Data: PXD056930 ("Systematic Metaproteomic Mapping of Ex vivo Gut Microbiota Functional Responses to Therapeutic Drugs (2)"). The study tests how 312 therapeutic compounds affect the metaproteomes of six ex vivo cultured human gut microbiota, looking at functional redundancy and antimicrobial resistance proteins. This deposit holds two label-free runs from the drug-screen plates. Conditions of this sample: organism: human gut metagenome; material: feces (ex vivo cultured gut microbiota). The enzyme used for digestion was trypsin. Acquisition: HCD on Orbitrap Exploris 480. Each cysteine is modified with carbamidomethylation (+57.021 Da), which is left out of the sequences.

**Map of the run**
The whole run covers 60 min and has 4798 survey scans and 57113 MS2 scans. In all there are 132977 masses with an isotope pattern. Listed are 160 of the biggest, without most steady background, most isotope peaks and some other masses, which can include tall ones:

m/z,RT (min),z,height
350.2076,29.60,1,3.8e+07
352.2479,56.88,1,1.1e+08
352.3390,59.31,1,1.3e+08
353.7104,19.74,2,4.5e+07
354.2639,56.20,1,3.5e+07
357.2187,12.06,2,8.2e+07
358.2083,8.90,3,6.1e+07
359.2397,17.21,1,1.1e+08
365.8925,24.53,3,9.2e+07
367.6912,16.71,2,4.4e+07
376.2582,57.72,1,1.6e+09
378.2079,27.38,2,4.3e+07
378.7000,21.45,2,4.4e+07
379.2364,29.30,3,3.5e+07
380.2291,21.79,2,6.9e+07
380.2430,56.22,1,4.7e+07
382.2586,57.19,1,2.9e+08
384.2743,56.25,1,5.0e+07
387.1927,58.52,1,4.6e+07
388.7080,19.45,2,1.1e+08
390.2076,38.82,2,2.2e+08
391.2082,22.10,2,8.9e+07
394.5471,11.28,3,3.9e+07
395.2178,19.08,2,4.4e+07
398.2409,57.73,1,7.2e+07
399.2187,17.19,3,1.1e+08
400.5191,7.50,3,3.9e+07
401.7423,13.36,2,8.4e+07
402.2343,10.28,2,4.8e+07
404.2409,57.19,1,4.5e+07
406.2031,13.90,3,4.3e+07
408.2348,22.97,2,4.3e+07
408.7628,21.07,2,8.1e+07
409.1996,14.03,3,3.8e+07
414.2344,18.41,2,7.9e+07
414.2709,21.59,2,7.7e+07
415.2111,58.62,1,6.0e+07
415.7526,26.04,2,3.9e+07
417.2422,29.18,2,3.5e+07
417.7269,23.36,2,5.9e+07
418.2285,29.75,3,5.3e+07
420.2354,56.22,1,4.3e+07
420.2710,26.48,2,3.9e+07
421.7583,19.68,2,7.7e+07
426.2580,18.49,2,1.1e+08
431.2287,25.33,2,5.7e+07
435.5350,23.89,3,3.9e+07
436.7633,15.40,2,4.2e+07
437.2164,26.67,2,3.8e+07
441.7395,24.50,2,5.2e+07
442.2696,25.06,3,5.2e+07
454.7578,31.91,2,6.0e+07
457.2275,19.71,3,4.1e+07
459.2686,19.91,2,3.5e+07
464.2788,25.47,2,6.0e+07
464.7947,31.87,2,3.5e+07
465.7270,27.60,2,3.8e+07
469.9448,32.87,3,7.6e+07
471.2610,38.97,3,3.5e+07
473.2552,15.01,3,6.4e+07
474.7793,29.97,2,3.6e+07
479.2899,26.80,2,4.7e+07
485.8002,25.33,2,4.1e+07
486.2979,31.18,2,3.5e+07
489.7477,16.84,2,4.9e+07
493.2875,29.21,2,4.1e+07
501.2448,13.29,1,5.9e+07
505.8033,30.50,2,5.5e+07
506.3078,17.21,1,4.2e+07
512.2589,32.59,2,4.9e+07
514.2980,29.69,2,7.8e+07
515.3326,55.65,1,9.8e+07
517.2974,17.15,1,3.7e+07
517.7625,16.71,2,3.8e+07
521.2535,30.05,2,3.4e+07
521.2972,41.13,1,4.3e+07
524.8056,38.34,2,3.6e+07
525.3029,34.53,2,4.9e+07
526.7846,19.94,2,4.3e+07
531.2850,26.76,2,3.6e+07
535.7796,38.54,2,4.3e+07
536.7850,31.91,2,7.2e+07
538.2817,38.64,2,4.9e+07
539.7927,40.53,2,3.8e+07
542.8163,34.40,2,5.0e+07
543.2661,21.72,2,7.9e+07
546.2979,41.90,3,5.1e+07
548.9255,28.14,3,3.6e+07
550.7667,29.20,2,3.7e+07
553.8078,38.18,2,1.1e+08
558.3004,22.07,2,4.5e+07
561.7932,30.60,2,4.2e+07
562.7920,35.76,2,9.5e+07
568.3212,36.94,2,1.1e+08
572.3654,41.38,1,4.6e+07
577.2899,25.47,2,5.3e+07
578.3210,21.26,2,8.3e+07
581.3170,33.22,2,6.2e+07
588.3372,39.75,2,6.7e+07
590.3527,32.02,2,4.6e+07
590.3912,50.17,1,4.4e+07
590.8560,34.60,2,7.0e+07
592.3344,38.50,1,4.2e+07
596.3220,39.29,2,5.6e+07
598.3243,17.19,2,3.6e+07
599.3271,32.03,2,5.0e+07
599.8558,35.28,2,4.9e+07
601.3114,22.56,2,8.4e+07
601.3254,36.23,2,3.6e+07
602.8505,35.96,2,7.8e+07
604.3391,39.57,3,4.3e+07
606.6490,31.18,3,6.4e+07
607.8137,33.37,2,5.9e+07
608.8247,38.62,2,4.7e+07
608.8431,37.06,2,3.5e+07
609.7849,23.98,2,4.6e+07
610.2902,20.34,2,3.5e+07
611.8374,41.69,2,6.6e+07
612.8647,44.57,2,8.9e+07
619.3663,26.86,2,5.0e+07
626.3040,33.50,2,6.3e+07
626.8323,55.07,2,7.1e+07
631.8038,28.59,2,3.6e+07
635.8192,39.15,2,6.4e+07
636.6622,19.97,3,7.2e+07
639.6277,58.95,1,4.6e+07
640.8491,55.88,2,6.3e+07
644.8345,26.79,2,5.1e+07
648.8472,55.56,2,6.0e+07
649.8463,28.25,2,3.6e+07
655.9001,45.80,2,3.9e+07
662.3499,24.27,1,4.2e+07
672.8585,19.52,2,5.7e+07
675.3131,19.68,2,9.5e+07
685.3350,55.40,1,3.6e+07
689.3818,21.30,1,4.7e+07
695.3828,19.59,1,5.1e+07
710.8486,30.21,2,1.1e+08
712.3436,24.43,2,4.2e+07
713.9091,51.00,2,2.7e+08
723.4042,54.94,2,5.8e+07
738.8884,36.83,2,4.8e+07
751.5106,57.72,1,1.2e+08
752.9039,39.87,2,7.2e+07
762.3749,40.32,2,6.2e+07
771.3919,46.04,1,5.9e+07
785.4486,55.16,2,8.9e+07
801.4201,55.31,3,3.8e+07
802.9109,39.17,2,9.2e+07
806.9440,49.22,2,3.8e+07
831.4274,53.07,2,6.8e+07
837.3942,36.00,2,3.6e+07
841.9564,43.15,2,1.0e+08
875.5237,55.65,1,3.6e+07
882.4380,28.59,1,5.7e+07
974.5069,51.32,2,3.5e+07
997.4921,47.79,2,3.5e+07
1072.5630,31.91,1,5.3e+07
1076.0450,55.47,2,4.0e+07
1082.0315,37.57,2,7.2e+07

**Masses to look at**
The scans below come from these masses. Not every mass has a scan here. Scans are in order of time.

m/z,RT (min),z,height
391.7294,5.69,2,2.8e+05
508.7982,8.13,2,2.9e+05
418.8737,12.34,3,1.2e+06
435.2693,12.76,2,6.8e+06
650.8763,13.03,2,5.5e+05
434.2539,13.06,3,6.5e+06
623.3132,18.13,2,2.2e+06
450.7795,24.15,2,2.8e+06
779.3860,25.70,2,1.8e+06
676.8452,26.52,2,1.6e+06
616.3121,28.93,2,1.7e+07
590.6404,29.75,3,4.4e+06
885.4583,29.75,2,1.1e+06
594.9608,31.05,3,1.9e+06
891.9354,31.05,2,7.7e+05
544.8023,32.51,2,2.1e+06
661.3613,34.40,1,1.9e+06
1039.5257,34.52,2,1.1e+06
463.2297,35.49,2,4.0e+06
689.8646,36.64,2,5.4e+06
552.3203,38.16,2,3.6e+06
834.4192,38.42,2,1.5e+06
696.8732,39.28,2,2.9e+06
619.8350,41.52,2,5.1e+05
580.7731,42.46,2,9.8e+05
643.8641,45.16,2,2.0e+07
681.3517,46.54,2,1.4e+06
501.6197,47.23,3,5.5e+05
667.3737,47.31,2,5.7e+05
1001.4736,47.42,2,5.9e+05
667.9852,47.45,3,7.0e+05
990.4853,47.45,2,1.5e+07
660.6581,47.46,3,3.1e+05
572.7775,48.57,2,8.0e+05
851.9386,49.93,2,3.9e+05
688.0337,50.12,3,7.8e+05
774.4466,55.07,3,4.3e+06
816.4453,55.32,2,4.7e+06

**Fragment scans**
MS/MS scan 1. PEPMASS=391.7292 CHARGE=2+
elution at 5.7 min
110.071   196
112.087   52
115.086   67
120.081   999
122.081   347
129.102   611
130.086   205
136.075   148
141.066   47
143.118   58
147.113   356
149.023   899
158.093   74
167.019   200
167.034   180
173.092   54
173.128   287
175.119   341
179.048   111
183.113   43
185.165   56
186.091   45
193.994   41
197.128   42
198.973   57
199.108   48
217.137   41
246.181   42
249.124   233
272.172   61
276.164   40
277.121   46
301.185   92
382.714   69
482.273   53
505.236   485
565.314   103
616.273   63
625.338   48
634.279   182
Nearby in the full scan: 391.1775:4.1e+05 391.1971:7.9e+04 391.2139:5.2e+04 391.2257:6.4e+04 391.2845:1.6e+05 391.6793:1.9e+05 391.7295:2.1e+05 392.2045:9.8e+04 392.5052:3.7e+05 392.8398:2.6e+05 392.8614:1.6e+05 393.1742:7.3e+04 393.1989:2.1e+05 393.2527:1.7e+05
Fragment ions: -
Possible peptides: no confident match

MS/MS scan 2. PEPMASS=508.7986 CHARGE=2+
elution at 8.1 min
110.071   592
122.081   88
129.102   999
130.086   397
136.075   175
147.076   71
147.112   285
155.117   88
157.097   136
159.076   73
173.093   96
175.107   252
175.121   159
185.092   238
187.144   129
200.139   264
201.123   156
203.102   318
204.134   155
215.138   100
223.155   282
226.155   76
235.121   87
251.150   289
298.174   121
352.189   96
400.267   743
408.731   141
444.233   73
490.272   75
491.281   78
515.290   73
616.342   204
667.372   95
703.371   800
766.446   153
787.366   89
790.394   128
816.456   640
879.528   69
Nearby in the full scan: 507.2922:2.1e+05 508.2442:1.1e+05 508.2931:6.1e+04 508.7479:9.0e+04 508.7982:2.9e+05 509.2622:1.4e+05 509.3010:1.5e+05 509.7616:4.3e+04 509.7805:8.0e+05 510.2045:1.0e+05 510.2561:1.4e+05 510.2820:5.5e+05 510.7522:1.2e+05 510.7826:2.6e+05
Fragment ions:
mz,ion
110.071,H immonium
129.102,y1-18
130.086,y1-17
136.075,Y immonium
147.112,y1
223.155,a2
251.150,b2
667.372,y6
766.446,y7
879.528,y8
Possible peptides:
1. HLVAGTYKK [99%]

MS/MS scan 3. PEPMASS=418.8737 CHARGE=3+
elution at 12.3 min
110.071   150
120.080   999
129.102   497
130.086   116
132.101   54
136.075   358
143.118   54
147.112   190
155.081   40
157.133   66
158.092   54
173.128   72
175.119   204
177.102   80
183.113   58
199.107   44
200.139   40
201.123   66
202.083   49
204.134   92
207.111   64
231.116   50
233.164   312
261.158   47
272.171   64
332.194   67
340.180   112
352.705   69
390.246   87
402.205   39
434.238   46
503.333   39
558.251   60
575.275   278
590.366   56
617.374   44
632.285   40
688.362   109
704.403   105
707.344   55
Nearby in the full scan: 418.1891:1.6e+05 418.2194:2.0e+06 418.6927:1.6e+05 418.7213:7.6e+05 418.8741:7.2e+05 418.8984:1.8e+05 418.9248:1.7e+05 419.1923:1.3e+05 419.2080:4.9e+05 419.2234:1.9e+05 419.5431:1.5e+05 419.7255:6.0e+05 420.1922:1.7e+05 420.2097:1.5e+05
Fragment ions:
mz,ion
136.075,Y immonium
158.092,y1-17
175.119,y1
202.083,a2
352.705,y6^2+
390.246,y3
434.238,y7^2+
503.333,y4
617.374,y5
704.403,y6
Possible peptides:
1. NDGTYSNLSKR [99%]

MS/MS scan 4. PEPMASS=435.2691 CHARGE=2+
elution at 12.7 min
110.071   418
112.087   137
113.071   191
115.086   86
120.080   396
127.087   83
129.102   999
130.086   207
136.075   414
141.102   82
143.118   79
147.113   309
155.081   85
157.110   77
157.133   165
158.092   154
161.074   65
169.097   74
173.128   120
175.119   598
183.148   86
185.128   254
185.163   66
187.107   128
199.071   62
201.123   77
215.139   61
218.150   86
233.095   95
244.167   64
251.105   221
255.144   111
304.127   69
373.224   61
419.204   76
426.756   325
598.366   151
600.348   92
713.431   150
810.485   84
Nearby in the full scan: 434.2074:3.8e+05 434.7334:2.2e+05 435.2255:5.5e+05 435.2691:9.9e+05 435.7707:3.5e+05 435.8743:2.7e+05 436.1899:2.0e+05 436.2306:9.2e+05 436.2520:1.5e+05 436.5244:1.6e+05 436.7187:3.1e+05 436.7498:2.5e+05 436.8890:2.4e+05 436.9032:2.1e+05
Fragment ions:
mz,ion
112.087,R-17 immonium
158.092,y1-17
175.119,y1
255.144,y2-17
426.756,precursor-17^2+
598.366,b6
600.348,y6
713.431,y7
Possible peptides:
1. RLLASGPR [98%]

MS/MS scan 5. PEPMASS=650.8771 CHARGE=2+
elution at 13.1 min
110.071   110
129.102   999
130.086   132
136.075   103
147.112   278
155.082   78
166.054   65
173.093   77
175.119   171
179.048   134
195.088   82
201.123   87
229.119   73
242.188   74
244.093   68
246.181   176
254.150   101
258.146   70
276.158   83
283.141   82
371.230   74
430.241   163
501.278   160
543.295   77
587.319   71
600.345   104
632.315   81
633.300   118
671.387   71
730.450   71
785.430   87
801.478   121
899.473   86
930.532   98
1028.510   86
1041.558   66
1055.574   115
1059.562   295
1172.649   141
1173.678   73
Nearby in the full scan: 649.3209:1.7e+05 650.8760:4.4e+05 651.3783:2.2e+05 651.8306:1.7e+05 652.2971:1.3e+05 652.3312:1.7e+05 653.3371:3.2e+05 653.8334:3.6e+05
Fragment ions:
mz,ion
129.102,y1-18
130.086,y1-17
147.112,y1
242.188,b2
246.181,y2
371.230,b3
730.450,y7
801.478,y8
930.532,y9
1041.558,y10-18
1055.574,b10
1059.562,y10
1172.649,y11
Possible peptides:
1. KLEEAGAKVEVK [99%]

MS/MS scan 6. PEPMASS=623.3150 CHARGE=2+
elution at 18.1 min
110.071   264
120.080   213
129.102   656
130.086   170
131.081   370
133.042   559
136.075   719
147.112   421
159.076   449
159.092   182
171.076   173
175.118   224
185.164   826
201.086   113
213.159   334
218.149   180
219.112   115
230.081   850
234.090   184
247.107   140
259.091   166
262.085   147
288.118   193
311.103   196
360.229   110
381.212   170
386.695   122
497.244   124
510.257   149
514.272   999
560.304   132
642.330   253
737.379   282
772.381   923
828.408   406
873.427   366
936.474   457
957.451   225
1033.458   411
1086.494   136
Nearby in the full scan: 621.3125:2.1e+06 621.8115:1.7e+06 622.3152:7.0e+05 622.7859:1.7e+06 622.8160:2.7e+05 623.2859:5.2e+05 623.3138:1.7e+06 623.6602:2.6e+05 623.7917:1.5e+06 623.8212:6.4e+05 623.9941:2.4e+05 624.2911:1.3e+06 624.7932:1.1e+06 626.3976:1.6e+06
Fragment ions:
mz,ion
129.102,y1-18
130.086,y1-17
133.042,C(cam) immonium
147.112,y1
185.164,a2
213.159,b2
218.149,y2
386.695,y8^2+
560.304,y6
772.381,y8
873.427,y9
1033.458,y10
Possible peptides:
1. VLCTPDAEAAAK [99%]

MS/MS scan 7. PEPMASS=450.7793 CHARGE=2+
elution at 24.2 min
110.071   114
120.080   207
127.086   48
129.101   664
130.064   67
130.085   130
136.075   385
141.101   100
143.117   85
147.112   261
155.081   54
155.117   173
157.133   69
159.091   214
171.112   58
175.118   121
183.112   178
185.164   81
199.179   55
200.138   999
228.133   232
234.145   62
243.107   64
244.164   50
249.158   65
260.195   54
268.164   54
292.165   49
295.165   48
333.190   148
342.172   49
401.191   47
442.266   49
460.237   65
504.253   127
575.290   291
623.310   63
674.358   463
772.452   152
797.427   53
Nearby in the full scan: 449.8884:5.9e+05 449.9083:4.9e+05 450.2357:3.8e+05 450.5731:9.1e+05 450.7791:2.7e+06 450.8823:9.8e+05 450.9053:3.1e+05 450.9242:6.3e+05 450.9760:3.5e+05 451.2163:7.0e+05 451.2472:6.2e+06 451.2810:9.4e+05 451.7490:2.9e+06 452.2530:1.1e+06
Fragment ions:
mz,ion
129.101,y1-18
130.085,y1-17
147.112,y1
244.164,y4^2+
260.195,y2
442.266,precursor-17^2+
772.452,y7
Possible peptides:
1. KGLDINLK [90%]

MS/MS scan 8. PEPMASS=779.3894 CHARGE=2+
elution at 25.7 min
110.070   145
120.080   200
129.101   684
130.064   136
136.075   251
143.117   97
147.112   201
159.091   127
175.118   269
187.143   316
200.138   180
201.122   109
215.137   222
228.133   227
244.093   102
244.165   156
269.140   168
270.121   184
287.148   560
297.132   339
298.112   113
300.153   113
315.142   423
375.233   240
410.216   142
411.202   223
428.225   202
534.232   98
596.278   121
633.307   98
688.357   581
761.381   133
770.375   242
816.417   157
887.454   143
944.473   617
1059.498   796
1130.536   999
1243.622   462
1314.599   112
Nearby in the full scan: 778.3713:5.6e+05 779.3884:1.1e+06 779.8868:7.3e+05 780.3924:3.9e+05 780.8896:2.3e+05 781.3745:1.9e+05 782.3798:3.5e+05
Fragment ions:
mz,ion
159.091,W immonium
175.118,y1
201.122,internal-TV
244.093,internal-AN[Deamidated]G
287.148,a2
297.132,b2-18
300.153,internal-IAN[Deamidated]
315.142,b2
375.233,y3
410.216,b3-18
411.202,b3-17
428.225,b3
596.278,b5-18
688.357,y6
770.375,precursor-18^2+
816.417,y7
887.454,y8
944.473,y9
1059.498,y10
1130.536,y11
1243.622,y12
Possible peptides:
1. QWIAN[Deamidated]GAQPTDTVR [99%]

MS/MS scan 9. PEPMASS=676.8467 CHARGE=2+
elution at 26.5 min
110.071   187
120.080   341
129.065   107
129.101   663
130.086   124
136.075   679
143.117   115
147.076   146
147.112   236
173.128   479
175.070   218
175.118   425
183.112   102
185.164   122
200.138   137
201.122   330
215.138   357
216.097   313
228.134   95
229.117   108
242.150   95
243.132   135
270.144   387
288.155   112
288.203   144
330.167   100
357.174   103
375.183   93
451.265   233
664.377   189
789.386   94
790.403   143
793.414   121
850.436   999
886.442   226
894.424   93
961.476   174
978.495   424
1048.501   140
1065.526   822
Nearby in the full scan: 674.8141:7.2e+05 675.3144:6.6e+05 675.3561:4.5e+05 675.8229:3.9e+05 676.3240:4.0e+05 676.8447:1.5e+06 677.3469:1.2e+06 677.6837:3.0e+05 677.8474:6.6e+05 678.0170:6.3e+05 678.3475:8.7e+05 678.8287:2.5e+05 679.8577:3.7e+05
Fragment ions:
mz,ion
136.075,Y immonium
147.076,a2
173.128,internal-SL-28
175.070,b2
175.118,y1
183.112,internal-SL-18
201.122,internal-SL
216.097,internal-SQ
270.144,b3-18
288.155,b3
288.203,y2
357.174,b4-18
375.183,b4
451.265,y3
664.377,y5
793.414,y6
850.436,y7
961.476,y8-17
978.495,y8
1048.501,y9-17
1065.526,y9
Possible peptides:
1. SSLSQGENVYLR [99%]

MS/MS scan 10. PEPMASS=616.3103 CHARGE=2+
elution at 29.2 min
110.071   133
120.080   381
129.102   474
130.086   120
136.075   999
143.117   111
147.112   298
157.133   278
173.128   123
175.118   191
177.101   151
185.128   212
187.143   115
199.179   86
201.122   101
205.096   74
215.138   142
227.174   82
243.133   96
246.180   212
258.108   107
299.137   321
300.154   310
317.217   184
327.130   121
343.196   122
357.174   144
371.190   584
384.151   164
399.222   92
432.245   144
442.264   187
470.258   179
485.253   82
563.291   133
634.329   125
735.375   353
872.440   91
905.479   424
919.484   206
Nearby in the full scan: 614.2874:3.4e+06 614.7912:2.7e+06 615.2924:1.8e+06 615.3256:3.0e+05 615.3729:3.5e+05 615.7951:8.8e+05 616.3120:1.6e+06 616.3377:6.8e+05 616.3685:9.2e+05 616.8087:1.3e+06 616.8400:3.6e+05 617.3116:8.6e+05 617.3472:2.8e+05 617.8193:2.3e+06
Fragment ions:
mz,ion
136.075,Y immonium
175.118,y1
299.137,a2
327.130,b2
343.196,internal-GITA
384.151,b3
563.291,y5
634.329,y6
735.375,y7
905.479,y9
Possible peptides:
1. YYGITAGPAYR [80%]
2. YYGLTAGPAYR [20%]

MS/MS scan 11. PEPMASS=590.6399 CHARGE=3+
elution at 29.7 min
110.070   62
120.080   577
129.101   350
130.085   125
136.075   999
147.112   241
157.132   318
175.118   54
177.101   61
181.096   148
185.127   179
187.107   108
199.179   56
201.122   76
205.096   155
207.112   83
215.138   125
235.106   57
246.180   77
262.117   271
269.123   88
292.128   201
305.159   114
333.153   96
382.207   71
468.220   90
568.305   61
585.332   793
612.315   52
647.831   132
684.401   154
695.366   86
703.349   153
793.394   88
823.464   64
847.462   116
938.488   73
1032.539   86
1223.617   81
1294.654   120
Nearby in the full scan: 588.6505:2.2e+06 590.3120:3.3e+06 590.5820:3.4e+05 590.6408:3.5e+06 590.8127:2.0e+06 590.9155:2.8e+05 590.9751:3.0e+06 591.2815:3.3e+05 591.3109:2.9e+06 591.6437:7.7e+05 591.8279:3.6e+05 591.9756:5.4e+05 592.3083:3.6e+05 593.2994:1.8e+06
Fragment ions:
mz,ion
129.101,y1-18
130.085,y1-17
136.075,Y immonium
147.112,y1
157.132,a2
185.127,b2
612.315,y11^2+
647.831,y12^2+
703.349,y13-17^2+
793.394,y14^2+
1223.617,y11
1294.654,y12
Possible peptides:
1. LAYQAGNVDKAESYLK [90%]

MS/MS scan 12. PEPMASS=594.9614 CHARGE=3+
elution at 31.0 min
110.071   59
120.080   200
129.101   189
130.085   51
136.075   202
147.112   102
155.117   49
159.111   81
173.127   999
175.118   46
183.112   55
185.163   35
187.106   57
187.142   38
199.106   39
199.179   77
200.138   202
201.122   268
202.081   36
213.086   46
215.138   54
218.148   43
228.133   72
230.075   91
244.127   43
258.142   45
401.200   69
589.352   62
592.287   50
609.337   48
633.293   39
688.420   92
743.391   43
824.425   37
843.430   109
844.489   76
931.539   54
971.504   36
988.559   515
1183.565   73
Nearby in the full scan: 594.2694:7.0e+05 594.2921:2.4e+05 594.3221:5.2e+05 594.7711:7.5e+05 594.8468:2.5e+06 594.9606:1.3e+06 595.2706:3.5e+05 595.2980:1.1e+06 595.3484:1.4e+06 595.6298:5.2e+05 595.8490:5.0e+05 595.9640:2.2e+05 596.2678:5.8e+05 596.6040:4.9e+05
Fragment ions:
mz,ion
110.071,H immonium
120.080,F immonium
129.101,y1-18
130.085,y1-17
147.112,y1
200.138,a2
228.133,b2
244.127,internal-SVG
592.287,y10^2+
609.337,y5
824.425,y7
1183.565,y10
Possible peptides:
1. NLSVGEPDFNTPDHIK [90%]

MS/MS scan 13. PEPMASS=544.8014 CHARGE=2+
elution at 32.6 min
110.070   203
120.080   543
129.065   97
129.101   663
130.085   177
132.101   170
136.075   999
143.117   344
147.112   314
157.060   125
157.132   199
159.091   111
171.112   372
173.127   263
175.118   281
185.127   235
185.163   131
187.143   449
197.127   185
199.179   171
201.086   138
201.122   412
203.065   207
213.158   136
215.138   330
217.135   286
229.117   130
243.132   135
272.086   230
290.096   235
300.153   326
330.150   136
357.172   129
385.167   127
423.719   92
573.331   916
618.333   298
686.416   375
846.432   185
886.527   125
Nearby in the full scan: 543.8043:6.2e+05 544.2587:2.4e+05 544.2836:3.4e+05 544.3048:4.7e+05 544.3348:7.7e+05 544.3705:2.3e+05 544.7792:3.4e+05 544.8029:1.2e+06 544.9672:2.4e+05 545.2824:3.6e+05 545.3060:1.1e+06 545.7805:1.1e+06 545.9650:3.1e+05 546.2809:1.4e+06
Fragment ions:
mz,ion
175.118,y1
203.065,b2
272.086,b3-18
290.096,b3
385.167,b4-18
573.331,y5
686.416,y6
886.527,y8
Possible peptides:
1. SDSILPSITR [85%]
2. something else [15%]

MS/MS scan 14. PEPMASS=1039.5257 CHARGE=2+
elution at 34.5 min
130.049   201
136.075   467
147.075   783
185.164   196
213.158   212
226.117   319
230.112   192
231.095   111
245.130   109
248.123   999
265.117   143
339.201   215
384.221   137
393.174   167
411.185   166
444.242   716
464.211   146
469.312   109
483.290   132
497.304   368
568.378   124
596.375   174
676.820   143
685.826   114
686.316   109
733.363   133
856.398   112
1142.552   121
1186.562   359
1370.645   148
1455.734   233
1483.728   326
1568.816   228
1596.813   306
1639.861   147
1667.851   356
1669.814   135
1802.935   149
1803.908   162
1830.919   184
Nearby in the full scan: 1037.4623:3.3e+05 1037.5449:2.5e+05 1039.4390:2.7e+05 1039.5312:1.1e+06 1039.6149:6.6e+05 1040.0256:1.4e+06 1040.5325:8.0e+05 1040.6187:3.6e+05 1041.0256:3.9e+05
Fragment ions:
mz,ion
130.049,y1-17
136.075,Y immonium
147.075,y1
185.164,a2
213.158,b2
230.112,y2-18
231.095,y2-17
248.123,y2
265.117,internal-YT
393.174,y3-18
411.185,y3
464.211,y4-18
676.820,b13-18^2+
685.826,b13^2+
733.363,b14-18^2+
1186.562,b11
1370.645,b13
1455.734,a14
1483.728,b14
1568.816,a15
1596.813,b15
1639.861,a16
1667.851,b16
1830.919,b17
Possible peptides:
1. VLENAEGDRTTPSIIAYTQ [90%]

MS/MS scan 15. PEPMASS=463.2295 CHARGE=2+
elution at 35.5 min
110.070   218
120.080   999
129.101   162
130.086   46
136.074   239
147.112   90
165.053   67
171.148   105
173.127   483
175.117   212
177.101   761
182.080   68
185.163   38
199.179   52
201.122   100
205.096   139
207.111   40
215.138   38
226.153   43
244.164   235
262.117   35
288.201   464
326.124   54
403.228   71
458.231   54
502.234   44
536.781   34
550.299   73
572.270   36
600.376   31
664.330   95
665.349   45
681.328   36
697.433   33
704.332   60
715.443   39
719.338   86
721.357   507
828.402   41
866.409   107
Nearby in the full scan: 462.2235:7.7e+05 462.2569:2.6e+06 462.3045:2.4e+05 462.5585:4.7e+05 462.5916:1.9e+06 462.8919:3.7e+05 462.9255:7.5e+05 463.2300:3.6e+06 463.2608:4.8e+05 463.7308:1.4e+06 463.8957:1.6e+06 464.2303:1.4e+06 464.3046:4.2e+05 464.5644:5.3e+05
Fragment ions:
mz,ion
120.080,F immonium
175.117,y1
177.101,a2
205.096,b2
262.117,b3
288.201,y2
403.228,y3
550.299,y4
664.330,y5
704.332,y6-17
721.357,y6
Possible peptides:
1. GFGNFDLR [99%]

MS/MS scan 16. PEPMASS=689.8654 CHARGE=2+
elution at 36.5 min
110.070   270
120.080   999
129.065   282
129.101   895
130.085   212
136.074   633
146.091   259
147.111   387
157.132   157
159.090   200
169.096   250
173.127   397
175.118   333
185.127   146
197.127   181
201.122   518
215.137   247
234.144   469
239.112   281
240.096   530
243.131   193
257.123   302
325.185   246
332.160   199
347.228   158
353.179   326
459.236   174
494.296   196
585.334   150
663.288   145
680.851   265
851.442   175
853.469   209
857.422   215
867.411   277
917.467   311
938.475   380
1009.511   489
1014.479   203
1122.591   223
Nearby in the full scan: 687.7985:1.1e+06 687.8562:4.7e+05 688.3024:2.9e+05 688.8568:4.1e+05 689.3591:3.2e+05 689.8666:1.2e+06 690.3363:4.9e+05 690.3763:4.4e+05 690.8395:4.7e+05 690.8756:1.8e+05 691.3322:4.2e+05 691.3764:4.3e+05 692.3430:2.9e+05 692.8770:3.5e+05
Fragment ions:
mz,ion
120.080,F immonium
129.101,y1-18
130.085,y1-17
147.111,y1
157.132,internal-IA-28
173.127,internal-IS-28
185.127,internal-IA
201.122,internal-IS
215.137,internal-IE-28
234.144,y2
239.112,b2-18
240.096,b2-17
243.131,internal-IE
257.123,b2
347.228,y3
353.179,b3-17
494.296,y4
680.851,precursor-18^2+
851.442,y7
867.411,b8-18
938.475,y8
1009.511,y9
1014.479,b9-18
1122.591,y10
Possible peptides:
1. QQIASDIEFISK [99%]

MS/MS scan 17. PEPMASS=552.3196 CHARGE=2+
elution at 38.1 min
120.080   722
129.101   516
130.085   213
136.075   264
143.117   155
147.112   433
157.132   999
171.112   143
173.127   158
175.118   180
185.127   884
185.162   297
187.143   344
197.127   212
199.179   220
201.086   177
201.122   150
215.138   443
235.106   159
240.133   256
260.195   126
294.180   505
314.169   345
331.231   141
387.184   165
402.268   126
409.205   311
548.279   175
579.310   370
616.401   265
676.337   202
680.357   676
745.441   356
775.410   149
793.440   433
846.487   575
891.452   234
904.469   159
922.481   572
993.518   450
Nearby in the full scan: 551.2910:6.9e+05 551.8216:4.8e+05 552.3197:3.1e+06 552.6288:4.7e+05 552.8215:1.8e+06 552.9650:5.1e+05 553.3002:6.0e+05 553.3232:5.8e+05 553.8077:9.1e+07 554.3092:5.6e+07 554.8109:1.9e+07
Fragment ions:
mz,ion
129.101,y1-18
130.085,y1-17
147.112,y1
240.133,b3-18
260.195,y2
331.231,y3
402.268,y4
616.401,y6
745.441,y7
846.487,y8
Possible peptides:
1. GSLTETLAAIK [99%]

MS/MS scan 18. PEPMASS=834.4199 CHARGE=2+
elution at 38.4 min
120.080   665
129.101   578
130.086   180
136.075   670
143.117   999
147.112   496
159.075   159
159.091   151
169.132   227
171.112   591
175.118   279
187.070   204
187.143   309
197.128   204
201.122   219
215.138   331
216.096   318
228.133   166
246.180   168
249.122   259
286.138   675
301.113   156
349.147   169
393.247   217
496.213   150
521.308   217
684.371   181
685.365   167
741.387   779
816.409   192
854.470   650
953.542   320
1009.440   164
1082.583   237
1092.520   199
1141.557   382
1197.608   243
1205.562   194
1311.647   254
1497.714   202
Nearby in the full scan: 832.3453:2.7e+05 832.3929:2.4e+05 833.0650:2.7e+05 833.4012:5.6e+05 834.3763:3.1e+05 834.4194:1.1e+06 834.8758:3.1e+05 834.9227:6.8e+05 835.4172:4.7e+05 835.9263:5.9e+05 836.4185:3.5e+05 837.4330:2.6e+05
Fragment ions:
mz,ion
120.080,F immonium
129.101,y1-18
130.086,y1-17
136.075,Y immonium
143.117,a2
147.112,y1
159.075,internal-DA-28
171.112,b2
187.070,internal-DA
246.180,y2
286.138,b3
301.113,internal-DAN
349.147,internal-GYQ
393.247,y3
496.213,internal-GYQF
521.308,y4
684.371,y5
741.387,y6
854.470,y7
953.542,y8
1082.583,y9
1197.608,y10
1311.647,y11
1497.714,y13
Possible peptides:
1. AVDANDEVIGYQFVK [99%]

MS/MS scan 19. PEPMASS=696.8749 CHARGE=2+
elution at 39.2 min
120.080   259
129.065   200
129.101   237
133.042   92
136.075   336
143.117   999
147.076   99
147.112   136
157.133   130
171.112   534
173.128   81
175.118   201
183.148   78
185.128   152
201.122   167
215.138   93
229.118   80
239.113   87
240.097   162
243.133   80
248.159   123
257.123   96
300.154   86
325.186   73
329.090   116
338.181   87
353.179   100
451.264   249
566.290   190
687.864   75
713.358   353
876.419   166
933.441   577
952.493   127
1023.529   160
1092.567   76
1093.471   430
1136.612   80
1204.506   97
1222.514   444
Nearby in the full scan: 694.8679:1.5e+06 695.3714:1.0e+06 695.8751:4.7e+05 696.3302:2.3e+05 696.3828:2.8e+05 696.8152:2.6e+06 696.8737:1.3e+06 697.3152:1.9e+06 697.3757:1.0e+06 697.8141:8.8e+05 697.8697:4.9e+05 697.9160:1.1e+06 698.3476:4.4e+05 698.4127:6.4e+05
Fragment ions:
mz,ion
120.080,F immonium
129.101,y1-18
147.112,y1
239.113,b2-18
240.097,b2-17
257.123,b2
353.179,b3-17
687.864,precursor-18^2+
952.493,y8
1023.529,y9
1136.612,y10
Possible peptides:
1. QQIASD[Methyl]IEFISK [20%]
2. QQIASDIE[Methyl]FISK [10%]
3. something else [70%]

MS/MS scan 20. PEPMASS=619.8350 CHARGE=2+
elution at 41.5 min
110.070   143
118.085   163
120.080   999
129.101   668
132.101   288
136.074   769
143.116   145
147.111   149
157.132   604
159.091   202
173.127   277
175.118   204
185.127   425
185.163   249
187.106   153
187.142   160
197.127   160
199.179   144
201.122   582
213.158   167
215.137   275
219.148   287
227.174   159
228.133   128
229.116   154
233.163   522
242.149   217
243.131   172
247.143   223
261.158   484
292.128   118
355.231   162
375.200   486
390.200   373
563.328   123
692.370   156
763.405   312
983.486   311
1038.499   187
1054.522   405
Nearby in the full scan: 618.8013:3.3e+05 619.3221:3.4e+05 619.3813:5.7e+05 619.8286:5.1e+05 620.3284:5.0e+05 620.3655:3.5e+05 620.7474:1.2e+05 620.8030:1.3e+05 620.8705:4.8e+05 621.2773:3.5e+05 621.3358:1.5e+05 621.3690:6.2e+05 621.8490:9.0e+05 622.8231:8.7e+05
Fragment ions:
mz,ion
120.080,F immonium
136.074,Y immonium
157.132,a2
175.118,y1
185.127,b2
242.149,internal-LAG
292.128,internal-AGY
390.200,internal-EIF
563.328,y4
692.370,y5
763.405,y6
983.486,y8
1054.522,y9
Possible peptides:
1. ALAGYAEIFQR [90%]

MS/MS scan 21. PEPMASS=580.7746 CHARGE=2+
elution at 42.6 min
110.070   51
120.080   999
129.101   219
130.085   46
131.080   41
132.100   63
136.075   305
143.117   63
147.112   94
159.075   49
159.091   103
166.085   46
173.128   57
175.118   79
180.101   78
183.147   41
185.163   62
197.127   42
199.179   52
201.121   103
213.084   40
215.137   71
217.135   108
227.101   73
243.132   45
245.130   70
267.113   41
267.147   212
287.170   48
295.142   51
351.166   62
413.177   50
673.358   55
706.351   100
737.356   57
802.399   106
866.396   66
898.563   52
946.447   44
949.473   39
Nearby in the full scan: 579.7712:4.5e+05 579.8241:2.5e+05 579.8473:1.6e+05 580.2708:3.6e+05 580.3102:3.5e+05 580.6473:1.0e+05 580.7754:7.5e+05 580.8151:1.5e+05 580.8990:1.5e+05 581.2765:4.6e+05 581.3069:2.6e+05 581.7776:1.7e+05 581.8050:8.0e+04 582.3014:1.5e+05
Fragment ions:
mz,ion
120.080,F immonium
129.101,y1-18
130.085,y1-17
147.112,y1
159.091,W immonium
267.147,a2
287.170,y3-64
295.142,b2
351.166,y3
673.358,y6-64
737.356,y6
802.399,y7-64
866.396,y7
949.473,y8-64
Possible peptides:
1. FFESWLGM[Oxidation]K [65%]
2. something else [35%]

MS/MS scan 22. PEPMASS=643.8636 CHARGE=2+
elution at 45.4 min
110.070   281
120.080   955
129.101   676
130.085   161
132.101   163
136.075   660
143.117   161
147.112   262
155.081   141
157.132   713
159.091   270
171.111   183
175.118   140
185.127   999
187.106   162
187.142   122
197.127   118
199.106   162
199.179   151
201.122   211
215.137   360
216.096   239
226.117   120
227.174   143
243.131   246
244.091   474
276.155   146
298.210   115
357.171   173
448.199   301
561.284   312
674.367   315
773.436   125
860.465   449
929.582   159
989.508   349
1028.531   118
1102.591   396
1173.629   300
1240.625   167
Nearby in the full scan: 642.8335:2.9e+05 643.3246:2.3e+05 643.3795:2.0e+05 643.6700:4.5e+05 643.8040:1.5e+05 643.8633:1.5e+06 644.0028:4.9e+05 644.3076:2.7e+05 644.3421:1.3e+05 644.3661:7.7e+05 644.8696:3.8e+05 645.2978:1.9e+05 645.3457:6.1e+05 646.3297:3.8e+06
Fragment ions:
mz,ion
157.132,a2
185.127,b2
276.155,y2
298.210,b3
448.199,y4
561.284,y5
674.367,y6
773.436,y7
860.465,y8
989.508,y9
1102.591,y10
1173.629,y11
Possible peptides:
1. IALESVLLGDKE [99%]

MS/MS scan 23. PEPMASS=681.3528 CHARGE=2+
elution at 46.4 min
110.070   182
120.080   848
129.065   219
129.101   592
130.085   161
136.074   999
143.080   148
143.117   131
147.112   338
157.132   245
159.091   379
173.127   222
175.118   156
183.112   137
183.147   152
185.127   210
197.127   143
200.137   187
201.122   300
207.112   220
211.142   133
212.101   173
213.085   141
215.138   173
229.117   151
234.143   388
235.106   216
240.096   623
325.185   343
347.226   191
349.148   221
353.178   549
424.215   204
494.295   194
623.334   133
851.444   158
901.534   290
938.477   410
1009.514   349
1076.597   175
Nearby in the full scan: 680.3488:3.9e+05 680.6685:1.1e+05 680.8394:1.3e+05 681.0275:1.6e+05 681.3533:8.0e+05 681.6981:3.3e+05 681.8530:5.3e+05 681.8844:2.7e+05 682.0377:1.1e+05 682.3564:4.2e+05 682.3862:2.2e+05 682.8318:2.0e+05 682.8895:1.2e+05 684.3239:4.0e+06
Compared with scan 16, the neutral mass is about 17.03 Da lighter. Recurring here: scan 16's y1, y2, y3, y4, y7, y8 and y9. Moved by the same mass: scan 16's b2 to 240.096.
Fragment ions:
mz,ion
120.080,F immonium
129.101,y1-18
130.085,y1-17
147.112,y1
157.132,internal-IA-28
173.127,internal-IS-28
183.112,internal-IS-18
185.127,internal-IA
201.122,internal-IS
212.101,a2
229.117,internal-DI
234.143,y2
240.096,b2
325.185,a3
347.226,y3
353.178,b3
424.215,b4
494.295,y4
623.334,y5
851.444,y7
938.477,y8
1009.514,y9
Possible peptides:
1. [Gln->pyro-Glu]-QQIASDIEFISK [99%]

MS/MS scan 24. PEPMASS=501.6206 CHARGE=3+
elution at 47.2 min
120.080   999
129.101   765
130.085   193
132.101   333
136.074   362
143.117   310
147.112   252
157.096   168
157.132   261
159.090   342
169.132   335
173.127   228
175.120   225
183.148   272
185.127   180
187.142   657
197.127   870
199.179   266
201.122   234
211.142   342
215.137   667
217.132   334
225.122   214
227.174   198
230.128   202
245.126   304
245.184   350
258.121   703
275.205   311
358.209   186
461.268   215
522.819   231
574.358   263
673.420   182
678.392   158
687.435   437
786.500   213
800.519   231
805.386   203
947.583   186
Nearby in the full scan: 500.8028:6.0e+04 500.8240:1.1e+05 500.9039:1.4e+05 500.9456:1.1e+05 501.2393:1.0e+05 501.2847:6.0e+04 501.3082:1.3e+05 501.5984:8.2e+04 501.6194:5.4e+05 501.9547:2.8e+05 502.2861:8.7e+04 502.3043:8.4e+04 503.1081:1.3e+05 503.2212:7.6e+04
Fragment ions:
mz,ion
120.080,F immonium
129.101,y1-18
130.085,y1-17
147.112,y1
215.137,a2
225.122,b2-18
275.205,y2
358.209,internal-PFI
461.268,y4
522.819,y9^2+
574.358,y5
678.392,y12-18^2+
687.435,y6
800.519,y7
947.583,y8
Possible peptides:
1. ELESPFILLADKK [99%]

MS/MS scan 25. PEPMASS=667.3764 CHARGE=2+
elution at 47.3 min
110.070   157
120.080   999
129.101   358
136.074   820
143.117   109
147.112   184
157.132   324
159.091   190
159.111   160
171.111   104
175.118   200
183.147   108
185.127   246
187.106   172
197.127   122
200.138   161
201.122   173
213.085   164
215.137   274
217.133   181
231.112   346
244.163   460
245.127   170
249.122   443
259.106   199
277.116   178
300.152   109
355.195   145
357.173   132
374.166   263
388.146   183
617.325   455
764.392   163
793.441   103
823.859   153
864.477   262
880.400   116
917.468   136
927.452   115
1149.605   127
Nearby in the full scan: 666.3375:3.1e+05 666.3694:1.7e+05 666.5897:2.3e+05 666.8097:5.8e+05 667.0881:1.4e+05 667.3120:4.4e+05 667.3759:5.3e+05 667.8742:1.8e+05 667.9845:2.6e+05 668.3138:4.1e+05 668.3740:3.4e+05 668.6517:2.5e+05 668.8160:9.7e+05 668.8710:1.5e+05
Fragment ions:
mz,ion
129.101,y1-18
136.074,Y immonium
147.112,y1
157.132,a2
185.127,b2
300.152,b3
357.173,b4
793.441,y7
864.477,y8
1149.605,y11
Possible peptides:
1. IADGIAYVEAAIK [90%]

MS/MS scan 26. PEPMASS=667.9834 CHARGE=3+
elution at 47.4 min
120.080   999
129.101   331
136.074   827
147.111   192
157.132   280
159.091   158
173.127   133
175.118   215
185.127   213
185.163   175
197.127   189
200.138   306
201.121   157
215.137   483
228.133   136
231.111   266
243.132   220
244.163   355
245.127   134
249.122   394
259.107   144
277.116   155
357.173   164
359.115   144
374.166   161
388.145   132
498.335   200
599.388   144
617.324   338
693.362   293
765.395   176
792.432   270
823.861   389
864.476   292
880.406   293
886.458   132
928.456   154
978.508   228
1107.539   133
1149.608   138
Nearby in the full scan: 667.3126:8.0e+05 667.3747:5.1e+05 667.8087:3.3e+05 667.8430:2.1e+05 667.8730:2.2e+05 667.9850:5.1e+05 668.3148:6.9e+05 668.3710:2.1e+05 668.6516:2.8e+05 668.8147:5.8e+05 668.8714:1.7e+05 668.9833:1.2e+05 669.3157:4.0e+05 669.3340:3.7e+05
Fragment ions:
mz,ion
120.080,F immonium
136.074,Y immonium
175.118,y1
215.137,a2
243.132,b2
498.335,y4
599.388,y5
823.861,y14^2+
880.406,y15^2+
886.458,y8
Possible peptides:
1. ELLSEYDFPGDDTPIIR with a sodium ion in place of a proton (+21.982 Da); the site is not settled [40%]
2. something else [60%]

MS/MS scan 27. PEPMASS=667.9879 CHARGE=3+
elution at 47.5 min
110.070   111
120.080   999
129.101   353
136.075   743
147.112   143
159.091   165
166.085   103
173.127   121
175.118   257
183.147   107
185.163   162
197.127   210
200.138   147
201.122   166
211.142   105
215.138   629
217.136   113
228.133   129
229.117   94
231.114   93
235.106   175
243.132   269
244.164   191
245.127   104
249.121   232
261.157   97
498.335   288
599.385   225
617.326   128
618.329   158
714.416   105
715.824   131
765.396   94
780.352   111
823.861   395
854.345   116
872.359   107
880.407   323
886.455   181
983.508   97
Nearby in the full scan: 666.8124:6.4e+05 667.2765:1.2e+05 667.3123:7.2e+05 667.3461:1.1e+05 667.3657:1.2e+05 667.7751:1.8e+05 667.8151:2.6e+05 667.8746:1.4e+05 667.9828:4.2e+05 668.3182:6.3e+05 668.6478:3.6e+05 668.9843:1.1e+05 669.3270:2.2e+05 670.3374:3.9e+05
Fragment ions:
mz,ion
120.080,F immonium
136.075,Y immonium
173.127,internal-LS-28
175.118,y1
183.147,internal-PI-28
201.122,internal-LS
211.142,internal-PI
215.138,a2
243.132,b2
245.127,internal-FP
498.335,y4
599.385,y5
714.416,y6
715.824,y12^2+
780.352,y13^2+
823.861,y14^2+
854.345,b7-18
872.359,b7
880.407,y15^2+
886.455,y8
983.508,y9
Possible peptides:
1. ELLSEYDFPGDDTPIIR with a sodium ion in place of a proton (+21.982 Da); the site is not settled [90%]

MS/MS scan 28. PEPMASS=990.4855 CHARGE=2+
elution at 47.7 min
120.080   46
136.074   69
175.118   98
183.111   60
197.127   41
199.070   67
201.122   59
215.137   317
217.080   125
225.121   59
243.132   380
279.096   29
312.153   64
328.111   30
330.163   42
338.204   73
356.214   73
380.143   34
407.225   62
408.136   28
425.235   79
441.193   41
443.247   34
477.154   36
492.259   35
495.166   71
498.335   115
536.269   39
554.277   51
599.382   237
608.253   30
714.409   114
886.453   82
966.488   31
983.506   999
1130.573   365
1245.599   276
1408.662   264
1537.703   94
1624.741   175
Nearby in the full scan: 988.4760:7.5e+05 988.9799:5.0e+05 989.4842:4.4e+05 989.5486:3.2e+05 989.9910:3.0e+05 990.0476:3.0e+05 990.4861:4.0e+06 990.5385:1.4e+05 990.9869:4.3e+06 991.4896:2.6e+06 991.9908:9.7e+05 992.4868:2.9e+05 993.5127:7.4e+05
Relative to scan 27, this peptide measures about 21.99 Da lighter. The peaks in common include that scan's b2, y1, y4, y5, y6, y8 and y9.
Fragment ions:
mz,ion
120.080,F immonium
136.074,Y immonium
175.118,y1
183.111,internal-LS-18
199.070,internal-SE-18
201.122,internal-LS
215.137,a2
217.080,internal-SE
225.121,b2-18
243.132,b2
279.096,internal-YD
312.153,internal-LSE-18
330.163,internal-LSE
338.204,b3-18
356.214,b3
380.143,internal-SEY
408.136,internal-EYD
425.235,b4-18
443.247,b4
492.259,y9^2+
495.166,internal-SEYD
498.335,y4
554.277,b5-18
599.382,y5
714.409,y6
886.453,y8
966.488,y9-17
983.506,y9
1130.573,y10
1245.599,y11
1408.662,y12
1537.703,y13
1624.741,y14
Possible peptides:
1. ELLSEYDFPGDDTPIIR [99%]

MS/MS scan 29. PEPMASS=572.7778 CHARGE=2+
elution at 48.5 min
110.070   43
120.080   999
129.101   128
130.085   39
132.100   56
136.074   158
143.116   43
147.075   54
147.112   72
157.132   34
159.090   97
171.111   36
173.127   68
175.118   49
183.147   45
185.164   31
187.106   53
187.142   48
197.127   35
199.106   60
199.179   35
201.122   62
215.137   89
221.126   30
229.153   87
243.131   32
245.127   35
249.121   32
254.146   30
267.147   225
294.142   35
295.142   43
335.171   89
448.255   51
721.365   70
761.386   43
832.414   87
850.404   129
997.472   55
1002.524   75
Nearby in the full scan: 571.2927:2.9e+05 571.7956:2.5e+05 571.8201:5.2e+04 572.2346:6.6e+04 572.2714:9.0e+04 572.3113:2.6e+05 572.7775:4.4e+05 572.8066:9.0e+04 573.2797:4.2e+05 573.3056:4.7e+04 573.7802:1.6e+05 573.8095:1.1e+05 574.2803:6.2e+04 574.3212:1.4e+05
Fragment ions:
mz,ion
120.080,F immonium
129.101,y1-18
130.085,y1-17
143.116,internal-LG-28
147.112,y1
159.090,W immonium
171.111,internal-LG
267.147,a2
295.142,b2
335.171,y3
448.255,y4
721.365,y6
850.404,y7
997.472,y8
Possible peptides:
1. FFESWLGMK [99%]

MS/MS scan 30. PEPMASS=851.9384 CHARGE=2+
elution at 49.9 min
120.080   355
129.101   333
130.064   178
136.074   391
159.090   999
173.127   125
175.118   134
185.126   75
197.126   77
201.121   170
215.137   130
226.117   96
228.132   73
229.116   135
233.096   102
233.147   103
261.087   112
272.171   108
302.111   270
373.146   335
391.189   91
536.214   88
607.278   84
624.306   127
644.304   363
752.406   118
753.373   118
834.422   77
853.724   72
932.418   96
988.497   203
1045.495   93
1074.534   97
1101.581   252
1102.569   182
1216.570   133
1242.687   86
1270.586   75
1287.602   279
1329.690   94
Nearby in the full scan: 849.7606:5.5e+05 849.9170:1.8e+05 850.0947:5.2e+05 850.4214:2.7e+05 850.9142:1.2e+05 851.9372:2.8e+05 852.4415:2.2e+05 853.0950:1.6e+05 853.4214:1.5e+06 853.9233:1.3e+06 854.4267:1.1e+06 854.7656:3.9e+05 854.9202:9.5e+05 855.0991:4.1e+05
Fragment ions:
mz,ion
175.118,y1
233.096,a2
261.087,b2
391.189,y3
988.497,y8
1101.581,y9
1329.690,y11
Possible peptides:
1. EMLDILNEQLISER [90%]

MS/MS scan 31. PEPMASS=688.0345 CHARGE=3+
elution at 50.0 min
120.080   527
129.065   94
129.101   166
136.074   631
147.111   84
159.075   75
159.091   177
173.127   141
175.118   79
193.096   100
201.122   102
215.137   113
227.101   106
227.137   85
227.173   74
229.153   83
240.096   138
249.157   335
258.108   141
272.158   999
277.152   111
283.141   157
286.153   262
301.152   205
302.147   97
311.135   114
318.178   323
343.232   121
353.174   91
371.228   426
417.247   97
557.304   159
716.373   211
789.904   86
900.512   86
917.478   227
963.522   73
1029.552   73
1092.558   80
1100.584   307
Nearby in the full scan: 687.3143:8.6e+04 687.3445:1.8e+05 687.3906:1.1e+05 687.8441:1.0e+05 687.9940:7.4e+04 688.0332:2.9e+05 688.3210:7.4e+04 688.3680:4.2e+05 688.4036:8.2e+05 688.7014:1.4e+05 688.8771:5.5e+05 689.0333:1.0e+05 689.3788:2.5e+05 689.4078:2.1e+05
Fragment ions:
mz,ion
120.080,F immonium
175.118,y1
240.096,b2-18
258.108,b2
353.174,b3-18
716.373,y12^2+
789.904,y13^2+
963.522,y8
1092.558,y9
Possible peptides:
1. EQIIFPEIEFEKVDAVR [90%]

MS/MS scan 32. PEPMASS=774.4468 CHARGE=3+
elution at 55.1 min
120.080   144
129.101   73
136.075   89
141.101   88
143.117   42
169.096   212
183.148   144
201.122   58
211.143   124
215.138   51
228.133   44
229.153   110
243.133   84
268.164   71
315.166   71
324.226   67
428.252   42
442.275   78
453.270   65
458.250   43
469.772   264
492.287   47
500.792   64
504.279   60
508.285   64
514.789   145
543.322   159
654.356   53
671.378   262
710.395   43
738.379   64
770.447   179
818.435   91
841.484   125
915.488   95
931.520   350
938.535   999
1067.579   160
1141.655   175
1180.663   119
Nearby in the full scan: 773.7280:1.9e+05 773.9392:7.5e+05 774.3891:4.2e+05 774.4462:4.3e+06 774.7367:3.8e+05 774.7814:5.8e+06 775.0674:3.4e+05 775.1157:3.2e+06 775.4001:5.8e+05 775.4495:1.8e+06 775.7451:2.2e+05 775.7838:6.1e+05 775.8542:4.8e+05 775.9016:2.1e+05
Fragment ions:
mz,ion
120.080,F immonium
141.101,internal-PA-28
169.096,internal-PA
201.122,b2
211.143,y2-18
215.138,internal-LE-28
228.133,internal-NL
229.153,y2
243.133,internal-LE
268.164,internal-PAV
315.166,b3
324.226,internal-LPI
428.252,b4
442.275,y4
453.270,internal-PILE
469.772,y9^2+
504.279,internal-LKDF
514.789,b9^2+
543.322,y5
654.356,y6-17
770.447,y7
818.435,b7
841.484,y8
931.520,b8
938.535,y9
1067.579,y10
1141.655,b10
1180.663,y11
Possible peptides:
1. ISNLKDFLPILEPAVQTGRPL [99%]

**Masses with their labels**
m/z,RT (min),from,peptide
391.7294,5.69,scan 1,unlabelled
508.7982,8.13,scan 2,HLVAGTYKK
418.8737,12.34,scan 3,NDGTYSNLSKR
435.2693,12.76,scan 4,RLLASGPR
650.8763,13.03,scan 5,KLEEAGAKVEVK
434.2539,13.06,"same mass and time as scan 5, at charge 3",KLEEAGAKVEVK
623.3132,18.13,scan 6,VLCTPDAEAAAK
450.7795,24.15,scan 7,KGLDINLK
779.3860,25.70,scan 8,QWIAN[Deamidated]GAQPTDTVR
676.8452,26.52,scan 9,SSLSQGENVYLR
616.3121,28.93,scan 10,YYGITAGPAYR (I or L uncertain)
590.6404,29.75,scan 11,LAYQAGNVDKAESYLK
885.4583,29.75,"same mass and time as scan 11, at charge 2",LAYQAGNVDKAESYLK
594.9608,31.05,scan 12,NLSVGEPDFNTPDHIK
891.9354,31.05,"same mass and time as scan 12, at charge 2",NLSVGEPDFNTPDHIK
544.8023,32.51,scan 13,SDSILPSITR
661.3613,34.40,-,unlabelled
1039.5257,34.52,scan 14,VLENAEGDRTTPSIIAYTQ
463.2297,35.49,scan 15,GFGNFDLR
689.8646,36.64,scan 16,QQIASDIEFISK
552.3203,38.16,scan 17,GSLTETLAAIK
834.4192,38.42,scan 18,AVDANDEVIGYQFVK
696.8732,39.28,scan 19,QQIASD[Methyl]IEFISK (only a guess)
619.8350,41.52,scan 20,ALAGYAEIFQR
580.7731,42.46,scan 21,FFESWLGM[Oxidation]K (uncertain)
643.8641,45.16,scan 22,IALESVLLGDKE
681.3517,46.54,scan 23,[Gln->pyro-Glu]-QQIASDIEFISK
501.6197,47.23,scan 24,ELESPFILLADKK
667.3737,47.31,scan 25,IADGIAYVEAAIK
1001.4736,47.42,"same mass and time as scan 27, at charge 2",ELLSEYDFPGDDTPIIR with a sodium ion in place of a proton (+21.982 Da); the site is not settled
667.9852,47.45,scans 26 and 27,"ELLSEYDFPGDDTPIIR and a sodium ion in place of a proton (+21.982 Da), position not fixed by the fragments"
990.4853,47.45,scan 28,ELLSEYDFPGDDTPIIR
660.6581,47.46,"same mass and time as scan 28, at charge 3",ELLSEYDFPGDDTPIIR
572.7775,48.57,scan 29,FFESWLGMK
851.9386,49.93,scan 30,EMLDILNEQLISER
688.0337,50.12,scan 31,EQIIFPEIEFEKVDAVR
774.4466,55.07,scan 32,ISNLKDFLPILEPAVQTGRPL
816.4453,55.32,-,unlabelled